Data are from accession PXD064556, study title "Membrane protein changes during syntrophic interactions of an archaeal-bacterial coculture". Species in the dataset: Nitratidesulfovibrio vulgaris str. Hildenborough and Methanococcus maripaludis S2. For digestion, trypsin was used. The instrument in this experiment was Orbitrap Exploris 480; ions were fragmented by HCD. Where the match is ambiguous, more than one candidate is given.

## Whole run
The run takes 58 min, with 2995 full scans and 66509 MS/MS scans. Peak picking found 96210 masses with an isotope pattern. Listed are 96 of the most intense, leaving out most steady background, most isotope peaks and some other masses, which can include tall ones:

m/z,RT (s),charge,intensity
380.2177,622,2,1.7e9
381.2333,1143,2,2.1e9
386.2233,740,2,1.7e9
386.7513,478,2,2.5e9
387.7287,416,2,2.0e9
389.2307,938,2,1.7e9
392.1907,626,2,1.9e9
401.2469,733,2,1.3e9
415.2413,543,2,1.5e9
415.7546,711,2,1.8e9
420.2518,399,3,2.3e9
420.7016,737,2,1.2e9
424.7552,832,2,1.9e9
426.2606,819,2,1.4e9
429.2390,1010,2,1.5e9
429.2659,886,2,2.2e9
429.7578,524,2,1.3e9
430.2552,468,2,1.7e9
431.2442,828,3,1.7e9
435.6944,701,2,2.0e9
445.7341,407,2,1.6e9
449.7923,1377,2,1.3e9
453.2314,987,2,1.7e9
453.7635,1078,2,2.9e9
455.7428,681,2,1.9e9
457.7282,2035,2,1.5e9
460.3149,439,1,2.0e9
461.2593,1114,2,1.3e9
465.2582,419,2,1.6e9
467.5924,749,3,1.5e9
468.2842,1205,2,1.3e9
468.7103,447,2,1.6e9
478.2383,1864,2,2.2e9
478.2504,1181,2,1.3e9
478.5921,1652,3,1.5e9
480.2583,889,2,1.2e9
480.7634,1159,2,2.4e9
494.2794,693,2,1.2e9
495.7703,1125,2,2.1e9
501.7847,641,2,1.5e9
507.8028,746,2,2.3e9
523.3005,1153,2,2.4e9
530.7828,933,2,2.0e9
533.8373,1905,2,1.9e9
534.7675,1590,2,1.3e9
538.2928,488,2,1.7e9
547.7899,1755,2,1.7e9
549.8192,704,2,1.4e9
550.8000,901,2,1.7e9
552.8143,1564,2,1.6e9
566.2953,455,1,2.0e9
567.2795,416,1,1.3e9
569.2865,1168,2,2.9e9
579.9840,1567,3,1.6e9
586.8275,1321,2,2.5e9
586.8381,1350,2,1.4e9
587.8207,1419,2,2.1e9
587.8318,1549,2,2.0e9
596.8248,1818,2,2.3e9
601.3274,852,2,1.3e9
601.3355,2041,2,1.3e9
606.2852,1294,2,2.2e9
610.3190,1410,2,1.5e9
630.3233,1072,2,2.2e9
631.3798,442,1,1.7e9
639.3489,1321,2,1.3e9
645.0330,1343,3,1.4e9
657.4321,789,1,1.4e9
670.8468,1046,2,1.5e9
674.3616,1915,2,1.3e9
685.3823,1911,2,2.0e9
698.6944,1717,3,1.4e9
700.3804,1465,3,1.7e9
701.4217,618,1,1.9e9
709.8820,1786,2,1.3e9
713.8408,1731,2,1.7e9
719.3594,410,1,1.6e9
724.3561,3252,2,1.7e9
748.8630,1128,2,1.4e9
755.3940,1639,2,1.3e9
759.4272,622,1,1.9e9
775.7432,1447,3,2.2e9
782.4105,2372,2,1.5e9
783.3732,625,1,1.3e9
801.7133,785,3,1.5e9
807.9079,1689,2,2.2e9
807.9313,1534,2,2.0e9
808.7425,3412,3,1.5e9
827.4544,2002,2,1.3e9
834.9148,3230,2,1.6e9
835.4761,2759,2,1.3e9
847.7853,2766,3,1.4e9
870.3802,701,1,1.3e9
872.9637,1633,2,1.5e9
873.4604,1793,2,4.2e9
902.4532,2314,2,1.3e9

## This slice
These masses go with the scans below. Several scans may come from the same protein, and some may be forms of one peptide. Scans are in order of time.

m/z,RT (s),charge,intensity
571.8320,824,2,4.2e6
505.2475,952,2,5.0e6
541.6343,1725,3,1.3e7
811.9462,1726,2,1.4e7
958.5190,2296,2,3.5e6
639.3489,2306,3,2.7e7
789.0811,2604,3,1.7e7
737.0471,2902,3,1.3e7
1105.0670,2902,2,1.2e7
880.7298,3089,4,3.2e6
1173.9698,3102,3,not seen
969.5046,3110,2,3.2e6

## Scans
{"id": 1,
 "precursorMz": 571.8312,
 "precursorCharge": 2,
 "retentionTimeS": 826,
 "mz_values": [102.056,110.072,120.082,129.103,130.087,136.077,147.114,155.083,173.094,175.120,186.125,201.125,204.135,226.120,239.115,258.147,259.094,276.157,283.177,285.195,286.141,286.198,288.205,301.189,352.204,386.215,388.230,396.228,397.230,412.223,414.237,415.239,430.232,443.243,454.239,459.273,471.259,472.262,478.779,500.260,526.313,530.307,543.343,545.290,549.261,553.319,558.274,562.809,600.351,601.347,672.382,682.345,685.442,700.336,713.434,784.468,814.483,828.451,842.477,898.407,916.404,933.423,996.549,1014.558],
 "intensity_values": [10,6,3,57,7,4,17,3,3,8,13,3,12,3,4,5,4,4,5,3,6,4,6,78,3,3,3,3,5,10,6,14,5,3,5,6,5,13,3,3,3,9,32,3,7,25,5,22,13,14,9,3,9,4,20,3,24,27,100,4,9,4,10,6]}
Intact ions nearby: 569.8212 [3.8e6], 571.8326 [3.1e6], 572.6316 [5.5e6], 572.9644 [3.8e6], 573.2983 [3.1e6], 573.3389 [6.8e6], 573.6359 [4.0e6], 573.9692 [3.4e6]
Proposed sequence: SRLSGVIEPGK, secure, 98%
Peak labels: imm. E = 102.056, y1-H2O = 129.103, y1-NH3 = 130.087, y1 = 147.114, y2-H2O = 186.125, y2 = 204.135, int. LSG = 258.147, y3-H2O = 283.177, y3 = 301.189, y4-H2O = 412.223, y4 = 430.232, b6 = 600.351, a7 = 685.442, b7 = 713.434, a8 = 814.483, b8 = 842.477, b10 = 996.549
Apparently also in the isolation window: EALRDDTDKAAAAAAAR [z=3] - y1 = 175.120, y4 = 388.230, y5 = 459.273, y6 = 530.307, y7 = 601.347, y8 = 672.382, b8 = 916.404

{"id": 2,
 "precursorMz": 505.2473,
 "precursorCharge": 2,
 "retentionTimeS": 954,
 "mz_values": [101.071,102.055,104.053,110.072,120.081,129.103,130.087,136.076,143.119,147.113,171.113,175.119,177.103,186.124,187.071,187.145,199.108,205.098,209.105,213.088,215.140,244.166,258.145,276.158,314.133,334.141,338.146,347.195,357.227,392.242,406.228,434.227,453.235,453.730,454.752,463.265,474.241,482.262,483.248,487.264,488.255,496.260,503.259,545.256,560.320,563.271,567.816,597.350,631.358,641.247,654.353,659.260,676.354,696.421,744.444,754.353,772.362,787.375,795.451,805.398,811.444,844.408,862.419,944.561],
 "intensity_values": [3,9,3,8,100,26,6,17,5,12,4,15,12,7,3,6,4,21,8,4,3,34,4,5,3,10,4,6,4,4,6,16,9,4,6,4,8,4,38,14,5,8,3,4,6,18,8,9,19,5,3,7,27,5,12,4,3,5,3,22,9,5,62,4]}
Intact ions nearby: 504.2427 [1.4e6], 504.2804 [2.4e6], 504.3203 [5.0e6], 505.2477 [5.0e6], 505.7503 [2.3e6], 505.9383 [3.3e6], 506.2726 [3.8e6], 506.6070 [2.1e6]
Proposed sequence: FGELESAEK, secure, 99%
Peak labels: imm. E = 102.055, imm. F = 120.081, y1-H2O = 129.103, y1-NH3 = 130.087, y1 = 147.113, a2 = 177.103, int. GE = 187.071, b2 = 205.098, y4-NH3++ = 209.105, y2-H2O = 258.145, y2 = 276.158, b3 = 334.141, y3 = 347.195, y4 = 434.227, y5-H2O = 545.256, y5 = 563.271, y6 = 676.354, y7 = 805.398, y8-H2O = 844.408, y8 = 862.419
Apparently also in the isolation window: AHEYASILAARGEK [z=3] - b3 = 338.146, y5 = 560.320, y6 = 631.358, y7 = 744.444, b7 = 772.362, y9 = 944.561

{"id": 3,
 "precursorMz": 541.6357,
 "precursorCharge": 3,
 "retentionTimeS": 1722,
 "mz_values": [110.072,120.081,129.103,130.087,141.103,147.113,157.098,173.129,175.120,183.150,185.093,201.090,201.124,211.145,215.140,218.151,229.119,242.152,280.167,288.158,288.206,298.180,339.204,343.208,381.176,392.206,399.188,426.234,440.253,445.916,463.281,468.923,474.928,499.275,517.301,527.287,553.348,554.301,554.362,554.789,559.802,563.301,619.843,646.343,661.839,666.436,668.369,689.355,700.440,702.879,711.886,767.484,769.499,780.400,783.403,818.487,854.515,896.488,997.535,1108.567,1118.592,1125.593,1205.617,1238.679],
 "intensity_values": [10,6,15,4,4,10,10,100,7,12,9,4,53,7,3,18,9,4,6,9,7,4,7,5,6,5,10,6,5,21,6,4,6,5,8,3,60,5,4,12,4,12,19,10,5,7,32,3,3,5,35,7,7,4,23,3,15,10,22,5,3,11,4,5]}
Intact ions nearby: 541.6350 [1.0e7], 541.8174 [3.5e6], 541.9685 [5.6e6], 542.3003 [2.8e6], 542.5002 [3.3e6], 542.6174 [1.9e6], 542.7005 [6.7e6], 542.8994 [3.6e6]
Proposed sequence: SLSPLQTIHEGLEAK, secure, 99%
Peak labels: imm. H = 110.072, y1-H2O = 129.103, y1-NH3 = 130.087, y1 = 147.113, int. SP-CO = 157.098, a2 = 173.129, int. PL-CO = 183.150, int. SP = 185.093, b2 = 201.124, int. PL = 211.145, int. TI = 215.140, y2 = 218.151, int. LQ = 242.152, int. LSP-H2O = 280.167, b3 = 288.158, int. LSP = 298.180, int. PLQ = 339.204, y7++ = 392.206, int. SPLQ = 426.234, int. PLQT = 440.253, y12+++ = 445.916, y13+++ = 474.928, y9++ = 499.275, y5 = 517.301, y10-H2O++ = 554.301, y10-NH3++ = 554.789, y10++ = 563.301, y11++ = 619.843, y6 = 646.343, y12++ = 668.369, y13-H2O++ = 702.879, y13++ = 711.886, y7 = 783.403, y8 = 896.488, y9 = 997.535, y10-NH3 = 1108.567, y10 = 1125.593, y11 = 1238.679

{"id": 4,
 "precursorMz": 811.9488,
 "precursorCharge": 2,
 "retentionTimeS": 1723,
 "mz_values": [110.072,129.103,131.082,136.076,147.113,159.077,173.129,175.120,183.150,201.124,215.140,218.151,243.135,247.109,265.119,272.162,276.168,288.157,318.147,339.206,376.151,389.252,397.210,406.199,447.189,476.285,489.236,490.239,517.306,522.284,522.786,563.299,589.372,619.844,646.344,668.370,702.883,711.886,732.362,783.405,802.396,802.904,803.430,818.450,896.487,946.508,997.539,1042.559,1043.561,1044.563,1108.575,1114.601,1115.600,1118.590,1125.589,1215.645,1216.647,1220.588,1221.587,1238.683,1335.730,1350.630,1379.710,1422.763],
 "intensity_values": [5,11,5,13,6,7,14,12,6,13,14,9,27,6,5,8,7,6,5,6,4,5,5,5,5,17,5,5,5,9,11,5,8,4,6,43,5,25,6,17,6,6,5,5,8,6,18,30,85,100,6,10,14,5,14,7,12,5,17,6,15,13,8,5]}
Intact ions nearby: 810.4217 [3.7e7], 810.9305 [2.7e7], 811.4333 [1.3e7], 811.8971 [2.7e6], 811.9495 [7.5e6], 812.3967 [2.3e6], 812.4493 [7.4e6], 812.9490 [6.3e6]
The same neutral mass as scan 3, in a different charge state and at about the same time. Shared peaks include that scan's y8, y9, y10, y10++, y11, y11++, y12++ and y13++.
Proposed sequence: SLSPLQTIHEGLEAK, secure, 99%
Peak labels: imm. H = 110.072, y1-H2O = 129.103, y1 = 147.113, a2 = 173.129, b2 = 201.124, y2 = 218.151, b3 = 288.157, int. PLQ = 339.206, y5 = 517.306, y10++ = 563.299, y11++ = 619.844, y6 = 646.344, y12++ = 668.370, y13-H2O++ = 702.883, y13++ = 711.886, y7 = 783.405, prec-NH3++ = 803.430, y8 = 896.487, y9 = 997.539, y10-NH3 = 1108.575, y10 = 1125.589, y11 = 1238.683, y12 = 1335.730, y13 = 1422.763

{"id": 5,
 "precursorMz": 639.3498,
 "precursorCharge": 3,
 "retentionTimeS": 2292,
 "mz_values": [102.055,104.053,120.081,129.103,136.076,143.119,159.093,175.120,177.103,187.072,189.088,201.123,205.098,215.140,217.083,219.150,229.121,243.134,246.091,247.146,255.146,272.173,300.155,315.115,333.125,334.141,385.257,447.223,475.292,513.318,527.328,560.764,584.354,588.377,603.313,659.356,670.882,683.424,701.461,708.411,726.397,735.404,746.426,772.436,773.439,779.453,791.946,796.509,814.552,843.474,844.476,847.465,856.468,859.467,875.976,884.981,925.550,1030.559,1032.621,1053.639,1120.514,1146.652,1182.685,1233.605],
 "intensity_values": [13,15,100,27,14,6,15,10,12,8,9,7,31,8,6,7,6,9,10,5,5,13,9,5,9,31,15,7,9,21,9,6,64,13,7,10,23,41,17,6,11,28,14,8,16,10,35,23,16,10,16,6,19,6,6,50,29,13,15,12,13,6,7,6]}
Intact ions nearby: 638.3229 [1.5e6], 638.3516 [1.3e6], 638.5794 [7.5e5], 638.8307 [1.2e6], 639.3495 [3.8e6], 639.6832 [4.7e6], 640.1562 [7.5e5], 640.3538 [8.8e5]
Against scan 2, this peptide measures about 906.55 Da heavier. Shared peaks include scan 2's b2 and b3. Shifted by that mass: scan 2's y1 to 1053.639 (y9 here), y2 to 1182.685 (y10 here).
Proposed sequence: FGELESAEKELVAQLPR, secure, 99%
Peak labels: imm. E = 102.055, imm. F = 120.081, y1 = 175.120, a2 = 177.103, int. GE = 187.072, int. ES-CO = 189.088, b2 = 205.098, int. EL-CO = 215.140, int. ES = 217.083, int. EL = 243.134, y2-NH3 = 255.146, y2 = 272.173, int. GEL = 300.155, b3 = 334.141, y3 = 385.257, b4 = 447.223, y4 = 513.318, y9++ = 527.328, b10++ = 560.764, y5 = 584.354, y12++ = 670.882, y6 = 683.424, y13-H2O++ = 726.397, y13++ = 735.404, y14++ = 791.946, y7 = 796.509, y15-H2O++ = 847.465, y15++ = 856.468, y16-H2O++ = 875.976, y16++ = 884.981, y8 = 925.550, y9 = 1053.639, b10 = 1120.514, y10 = 1182.685, b11 = 1233.605

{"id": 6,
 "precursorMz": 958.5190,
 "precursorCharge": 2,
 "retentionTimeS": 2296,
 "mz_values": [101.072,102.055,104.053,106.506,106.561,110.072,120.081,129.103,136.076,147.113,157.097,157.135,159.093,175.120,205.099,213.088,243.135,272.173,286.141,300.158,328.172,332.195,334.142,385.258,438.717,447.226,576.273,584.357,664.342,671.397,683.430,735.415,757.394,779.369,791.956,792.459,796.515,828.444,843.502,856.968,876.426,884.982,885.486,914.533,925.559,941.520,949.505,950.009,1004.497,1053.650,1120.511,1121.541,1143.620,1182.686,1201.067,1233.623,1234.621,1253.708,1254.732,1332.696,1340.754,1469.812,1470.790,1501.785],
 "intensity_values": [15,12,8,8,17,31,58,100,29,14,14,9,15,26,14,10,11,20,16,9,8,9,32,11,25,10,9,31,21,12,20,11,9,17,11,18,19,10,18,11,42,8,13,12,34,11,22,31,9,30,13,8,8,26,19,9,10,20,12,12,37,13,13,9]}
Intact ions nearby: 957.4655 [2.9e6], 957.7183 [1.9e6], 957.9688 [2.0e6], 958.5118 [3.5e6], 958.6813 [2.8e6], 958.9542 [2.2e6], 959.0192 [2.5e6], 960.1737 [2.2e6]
The same neutral mass as scan 5, at another charge and at about the same time. The peaks in common include that scan's y6, y7, y8, y9, y10, y13++, y14++ and y16++.
Proposed sequence: FGELESAEKELVAQLPR, secure, 99%
Peak labels: imm. Q = 101.072, imm. E = 102.055, imm. F = 120.081, y1 = 175.120, b2 = 205.099, int. EL = 243.135, y2 = 272.173, int. GEL = 300.158, b3 = 334.142, y3 = 385.258, b4 = 447.226, b5 = 576.273, y5 = 584.357, y6 = 683.430, y13++ = 735.415, b14-H2O++ = 757.394, y14++ = 791.956, y14++ isotope = 792.459, y7 = 796.515, y16++ = 884.982, y16++ isotope = 885.486, y8 = 925.559, prec-H2O++ = 949.505, prec-NH3++ = 950.009, y9 = 1053.650, b10 = 1120.511, y10 = 1182.686, b11 = 1233.623, b11 isotope = 1234.621, y11 = 1253.708, b12 = 1332.696, y12 = 1340.754, y13 = 1469.812

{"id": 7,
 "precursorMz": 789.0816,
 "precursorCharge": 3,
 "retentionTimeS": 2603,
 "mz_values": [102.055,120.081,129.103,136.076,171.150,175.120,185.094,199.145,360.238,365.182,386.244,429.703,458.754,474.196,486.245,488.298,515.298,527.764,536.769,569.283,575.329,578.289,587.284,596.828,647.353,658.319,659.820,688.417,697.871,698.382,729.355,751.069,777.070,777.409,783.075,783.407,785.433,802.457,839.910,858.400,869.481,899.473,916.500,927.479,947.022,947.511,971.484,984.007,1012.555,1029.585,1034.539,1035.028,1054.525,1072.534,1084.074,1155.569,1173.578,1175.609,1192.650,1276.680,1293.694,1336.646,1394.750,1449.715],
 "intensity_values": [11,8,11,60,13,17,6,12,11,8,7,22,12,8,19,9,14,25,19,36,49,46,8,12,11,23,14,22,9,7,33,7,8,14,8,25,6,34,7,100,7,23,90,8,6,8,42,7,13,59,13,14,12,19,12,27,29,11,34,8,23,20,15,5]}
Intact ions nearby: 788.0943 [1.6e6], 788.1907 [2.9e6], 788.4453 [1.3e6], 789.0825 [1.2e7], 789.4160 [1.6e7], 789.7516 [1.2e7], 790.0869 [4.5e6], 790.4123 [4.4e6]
Proposed sequence: DRSDLAAELTTYLNNLSQGKR, secure, 99%
Peak labels: imm. E = 102.055, imm. Y = 136.076, y1 = 175.120, y3 = 360.238, b7++ = 365.182, b8++ = 429.703, y8++ = 458.754, b4 = 474.196, b9++ = 486.245, y4 = 488.298, y9++ = 515.298, b10-H2O++ = 527.764, b10++ = 536.769, y5 = 575.329, b11-H2O++ = 578.289, b5 = 587.284, y10++ = 596.828, y11++ = 647.353, b6 = 658.319, b12-H2O++ = 659.820, y6 = 688.417, y12++ = 697.871, b7 = 729.355, prec-H2O+++ = 783.075, prec-NH3+++ = 783.407, y7-NH3 = 785.433, y7 = 802.457, b8 = 858.400, y8-NH3 = 899.473, y8 = 916.500, b9 = 971.484, y9-NH3 = 1012.555, y9 = 1029.585, b10-H2O = 1054.525, b10 = 1072.534, b11-H2O = 1155.569, b11 = 1173.578, y10 = 1192.650, y11-NH3 = 1276.680, y11 = 1293.694, b12 = 1336.646, y12 = 1394.750

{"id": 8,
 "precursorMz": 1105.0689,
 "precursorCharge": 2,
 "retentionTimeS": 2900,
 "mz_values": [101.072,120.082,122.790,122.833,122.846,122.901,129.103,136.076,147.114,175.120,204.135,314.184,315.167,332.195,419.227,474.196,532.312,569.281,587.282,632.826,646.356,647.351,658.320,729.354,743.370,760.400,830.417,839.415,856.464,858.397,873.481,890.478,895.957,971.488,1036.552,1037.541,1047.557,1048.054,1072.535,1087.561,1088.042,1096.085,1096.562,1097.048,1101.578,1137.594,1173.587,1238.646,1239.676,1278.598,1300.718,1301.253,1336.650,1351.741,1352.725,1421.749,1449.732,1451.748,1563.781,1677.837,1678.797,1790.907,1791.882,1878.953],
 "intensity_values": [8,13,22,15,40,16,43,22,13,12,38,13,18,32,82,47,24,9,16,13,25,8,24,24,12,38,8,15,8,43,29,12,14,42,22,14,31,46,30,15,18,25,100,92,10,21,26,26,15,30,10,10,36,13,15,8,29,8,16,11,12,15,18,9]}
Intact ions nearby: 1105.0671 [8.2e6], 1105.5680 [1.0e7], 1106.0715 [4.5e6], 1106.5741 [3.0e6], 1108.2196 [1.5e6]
Compared with scan 7, this peptide measures about 156.10 Da lighter. Recurring here: that scan's b5, b6, b7, b8, b9, b10, b11 and b12. Shifted by that mass: that scan's y3 to 204.135 (y2 here), y4 to 332.195 (y3 here), y5 to 419.227 (y4 here), y6 to 532.312 (y5 here), y7 to 646.356 (y6 here).
Proposed sequence: DRSDLAAELTTYLNNLSQGK, secure, 99%
Peak labels: imm. Q = 101.072, y1-H2O = 129.103, imm. Y = 136.076, y1 = 147.114, y2 = 204.135, y3-H2O = 314.184, y3-NH3 = 315.167, y3 = 332.195, y4 = 419.227, b4 = 474.196, y5 = 532.312, b5 = 587.282, y6 = 646.356, b6 = 658.320, b7 = 729.354, y7-NH3 = 743.370, y7 = 760.400, b15-H2O++ = 830.417, b15++ = 839.415, y8-NH3 = 856.464, b8 = 858.397, y8 = 873.481, b16++ = 895.957, b9 = 971.488, y9 = 1036.552, y19++ = 1047.557, y19++ isotope = 1048.054, b10 = 1072.535, prec-NH3++ = 1096.562, y10 = 1137.594, b11 = 1173.587, y11 = 1238.646, b12 = 1336.650, y12 = 1351.741, b13 = 1449.732, b14 = 1563.781, b15 = 1677.837, b16 = 1790.907

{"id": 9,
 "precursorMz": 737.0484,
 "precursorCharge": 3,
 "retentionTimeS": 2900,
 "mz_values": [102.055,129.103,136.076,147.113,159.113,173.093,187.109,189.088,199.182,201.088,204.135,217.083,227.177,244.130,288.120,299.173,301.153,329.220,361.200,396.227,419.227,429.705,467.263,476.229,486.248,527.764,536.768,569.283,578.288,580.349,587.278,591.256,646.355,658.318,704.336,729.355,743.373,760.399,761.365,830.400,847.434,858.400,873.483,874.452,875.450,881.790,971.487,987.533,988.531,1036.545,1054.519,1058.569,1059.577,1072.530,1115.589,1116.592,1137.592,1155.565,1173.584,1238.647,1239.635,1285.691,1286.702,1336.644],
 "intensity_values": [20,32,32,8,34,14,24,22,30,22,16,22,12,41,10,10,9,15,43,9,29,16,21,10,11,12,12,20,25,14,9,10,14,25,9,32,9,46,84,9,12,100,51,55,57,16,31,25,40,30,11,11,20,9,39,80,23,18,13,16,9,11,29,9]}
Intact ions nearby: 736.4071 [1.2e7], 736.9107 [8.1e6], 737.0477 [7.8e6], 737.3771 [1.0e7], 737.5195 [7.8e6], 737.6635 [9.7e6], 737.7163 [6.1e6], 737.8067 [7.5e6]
Same neutral mass as scan 8, in a different charge state and at about the same time. The peaks in common include that scan's y2, y4, y6, y7, y8, y9, y10 and y11.
Proposed sequence: DRSDLAAELTTYLNNLSQGK, secure, 99%
Peak labels: imm. E = 102.055, y1-H2O = 129.103, imm. Y = 136.076, y1 = 147.113, int. AE-CO = 173.093, y2-NH3 = 187.109, int. AE = 201.088, y2 = 204.135, y4 = 419.227, b8++ = 429.705, b9++ = 486.248, b10-H2O++ = 527.764, b10++ = 536.768, b11-H2O++ = 578.288, b5 = 587.278, y6 = 646.355, b6 = 658.318, b7 = 729.355, y7-NH3 = 743.373, y7 = 760.399, b15-H2O++ = 830.400, b8 = 858.400, y8 = 873.483, b9 = 971.487, y9 = 1036.545, b10-H2O = 1054.519, b10 = 1072.530, y10 = 1137.592, b11-H2O = 1155.565, b11 = 1173.584, y11 = 1238.647, b12 = 1336.644
Apparently also in the isolation window: SVGLGALLGLDDWR [z=2] - b3 = 244.130, y2 = 361.200, y3 = 476.229, y4 = 591.256, y5 = 704.336, y6 = 761.365, y8 = 987.533, y9 = 1058.569, y10 = 1115.589, y12 = 1285.691

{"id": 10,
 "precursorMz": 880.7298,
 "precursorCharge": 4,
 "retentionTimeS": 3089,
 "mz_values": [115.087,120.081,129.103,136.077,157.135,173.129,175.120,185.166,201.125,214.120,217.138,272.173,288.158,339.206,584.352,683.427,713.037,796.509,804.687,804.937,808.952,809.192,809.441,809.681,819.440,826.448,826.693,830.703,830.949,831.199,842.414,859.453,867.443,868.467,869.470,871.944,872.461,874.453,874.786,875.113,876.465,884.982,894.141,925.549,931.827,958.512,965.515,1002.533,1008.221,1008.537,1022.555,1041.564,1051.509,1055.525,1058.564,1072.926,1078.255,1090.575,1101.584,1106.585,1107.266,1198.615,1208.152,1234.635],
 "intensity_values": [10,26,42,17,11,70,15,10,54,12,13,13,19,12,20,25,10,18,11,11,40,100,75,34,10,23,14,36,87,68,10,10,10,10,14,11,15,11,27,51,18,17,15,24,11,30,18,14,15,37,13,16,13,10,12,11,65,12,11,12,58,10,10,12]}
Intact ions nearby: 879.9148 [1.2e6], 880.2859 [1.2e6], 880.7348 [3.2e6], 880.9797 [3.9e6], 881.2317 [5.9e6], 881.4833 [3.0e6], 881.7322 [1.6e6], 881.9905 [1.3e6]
Compared with scan 5, the neutral mass is about 1603.86 Da heavier. The peaks in common include scan 5's y1, y2, y5, y6, y7, y8 and y16++.
Proposed sequence: SLSPLQTIHEGLEAKFGELESAEKELVAQLPR, secure, 99%
Peak labels: imm. F = 120.081, a2 = 173.129, y1 = 175.120, b2 = 201.125, y2 = 272.173, b3 = 288.158, int. PLQ = 339.206, y5 = 584.352, y6 = 683.427, y7 = 796.509, y30++++ = 830.703, y30++++ isotope = 830.949, y30++++ 2nd isotope = 831.199, b16++ = 876.465, y16++ = 884.982, y24+++ = 894.141, y8 = 925.549, y25+++ = 931.827, y17++ = 958.512, y26+++ = 965.515, y27+++ = 1008.221, y18++ = 1022.555, y29+++ = 1078.255, b20++ = 1090.575, b10 = 1106.585, y30+++ = 1107.266

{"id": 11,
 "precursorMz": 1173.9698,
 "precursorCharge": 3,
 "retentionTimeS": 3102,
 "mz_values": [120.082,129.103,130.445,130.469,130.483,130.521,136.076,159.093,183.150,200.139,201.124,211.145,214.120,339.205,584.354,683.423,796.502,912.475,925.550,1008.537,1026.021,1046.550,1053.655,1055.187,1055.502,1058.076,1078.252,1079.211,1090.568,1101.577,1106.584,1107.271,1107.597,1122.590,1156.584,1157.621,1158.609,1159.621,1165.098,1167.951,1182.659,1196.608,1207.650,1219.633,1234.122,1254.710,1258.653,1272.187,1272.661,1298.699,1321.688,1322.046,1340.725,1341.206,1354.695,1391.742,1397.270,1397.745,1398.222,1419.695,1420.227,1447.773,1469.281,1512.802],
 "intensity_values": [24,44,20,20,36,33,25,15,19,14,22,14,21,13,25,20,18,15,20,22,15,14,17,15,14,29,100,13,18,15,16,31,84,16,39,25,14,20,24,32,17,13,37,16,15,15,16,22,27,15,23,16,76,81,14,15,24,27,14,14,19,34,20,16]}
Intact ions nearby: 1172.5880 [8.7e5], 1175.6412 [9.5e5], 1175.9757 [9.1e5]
The same neutral mass as scan 10, in a different charge state and at about the same time. The peaks in common include that scan's b2, b10, b20++, y5, y6, y7, y8 and y29+++.
Proposed sequence: SLSPLQTIHEGLEAKFGELESAEKELVAQLPR, probable, 90%
Peak labels: imm. F = 120.082, b2 = 201.124, int. PLQ = 339.205, y5 = 584.354, y6 = 683.423, y7 = 796.502, y8 = 925.550, y9 = 1053.655, y19++ = 1058.076, y29+++ = 1078.252, b20++ = 1090.568, b10 = 1106.584, y20++ = 1122.590, prec-H2O+++ = 1167.951, y22++ = 1207.650, b23++ = 1234.122, y23++ = 1272.187, y24++ = 1340.725, y25++ = 1397.270, y26++ = 1447.773

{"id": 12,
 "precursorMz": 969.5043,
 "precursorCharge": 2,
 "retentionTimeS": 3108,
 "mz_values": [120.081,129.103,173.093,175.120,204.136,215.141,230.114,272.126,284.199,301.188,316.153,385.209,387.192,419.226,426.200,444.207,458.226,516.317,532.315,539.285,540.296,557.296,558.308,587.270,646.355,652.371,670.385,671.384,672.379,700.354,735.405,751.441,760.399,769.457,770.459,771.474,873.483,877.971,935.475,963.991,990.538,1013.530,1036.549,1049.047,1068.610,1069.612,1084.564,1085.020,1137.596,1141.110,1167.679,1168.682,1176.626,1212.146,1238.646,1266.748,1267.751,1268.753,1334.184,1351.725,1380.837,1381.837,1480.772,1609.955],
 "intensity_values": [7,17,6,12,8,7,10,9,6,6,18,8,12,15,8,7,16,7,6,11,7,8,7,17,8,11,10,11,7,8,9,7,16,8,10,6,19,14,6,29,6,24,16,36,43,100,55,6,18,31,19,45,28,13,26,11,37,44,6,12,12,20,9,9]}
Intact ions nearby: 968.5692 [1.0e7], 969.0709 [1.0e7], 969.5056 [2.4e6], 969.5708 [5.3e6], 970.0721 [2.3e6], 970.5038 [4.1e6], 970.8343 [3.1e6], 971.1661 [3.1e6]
Against scan 8, the neutral mass is about 271.13 Da lighter. The peaks in common include that scan's y5, y6, y7, y8, y9, y10, y11 and y12. Moved by the same mass: that scan's b5 to 316.153 (b3 here), b6 to 387.192 (b4 here), b7 to 458.226 (b5 here), b8 to 587.270 (b6 here), b9 to 700.354 (b7 here).
Proposed sequence: SDLAAELTTYLNNLSQGK, secure, 99%
Peak labels: y1-H2O = 129.103, y2 = 204.136, int. AAE = 272.126, b3 = 316.153, int. LAAE = 385.209, b4 = 387.192, y4 = 419.226, b5 = 458.226, y5 = 532.315, b6 = 587.270, y6 = 646.355, b7 = 700.354, y7 = 760.399, y8 = 873.483, y9 = 1036.549, y10 = 1137.596, y11 = 1238.646, y12 = 1351.725, y13 = 1480.772
Apparently also in the isolation window: TAGVDLLVVPQVIDLVER [z=2] - b2 = 173.093, y1 = 175.120, b3 = 230.114, y4 = 516.317, b6 = 557.296, b7 = 670.385, y9 = 1068.610, y10 = 1167.679, y11 = 1266.748

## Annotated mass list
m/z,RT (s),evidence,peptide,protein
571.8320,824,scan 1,SRLSGVIEPGK,Mechanosensitive ion channel family protein (Q72BU0)
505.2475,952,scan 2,FGELESAEK,Mechanosensitive ion channel family protein (Q72BU0)
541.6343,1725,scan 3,SLSPLQTIHEGLEAK,Mechanosensitive ion channel family protein (Q72BU0)
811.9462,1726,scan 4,SLSPLQTIHEGLEAK,Mechanosensitive ion channel family protein (Q72BU0)
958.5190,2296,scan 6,FGELESAEKELVAQLPR,Mechanosensitive ion channel family protein (Q72BU0)
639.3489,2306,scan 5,FGELESAEKELVAQLPR,Mechanosensitive ion channel family protein (Q72BU0)
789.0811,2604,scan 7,DRSDLAAELTTYLNNLSQGKR,Mechanosensitive ion channel family protein (Q72BU0)
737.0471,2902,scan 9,DRSDLAAELTTYLNNLSQGK,Mechanosensitive ion channel family protein (Q72BU0)
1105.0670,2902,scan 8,DRSDLAAELTTYLNNLSQGK,Mechanosensitive ion channel family protein (Q72BU0)
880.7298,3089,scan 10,SLSPLQTIHEGLEAKFGELESAEKELVAQLPR,Mechanosensitive ion channel family protein (Q72BU0)
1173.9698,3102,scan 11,SLSPLQTIHEGLEAKFGELESAEKELVAQLPR,Mechanosensitive ion channel family protein (Q72BU0)
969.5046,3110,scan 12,SDLAAELTTYLNNLSQGK,Mechanosensitive ion channel family protein (Q72BU0)

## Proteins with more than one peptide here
- Scans 1, 2, 3, 4, 5, 6, 7, 8, 9, 10, 11 and 12: 8 peptides of Mechanosensitive ion channel family protein (DVU_1544, Q72BU0, Nitratidesulfovibrio vulgaris). These scans cover residues 132-184 and 191-201 of its 813 residues.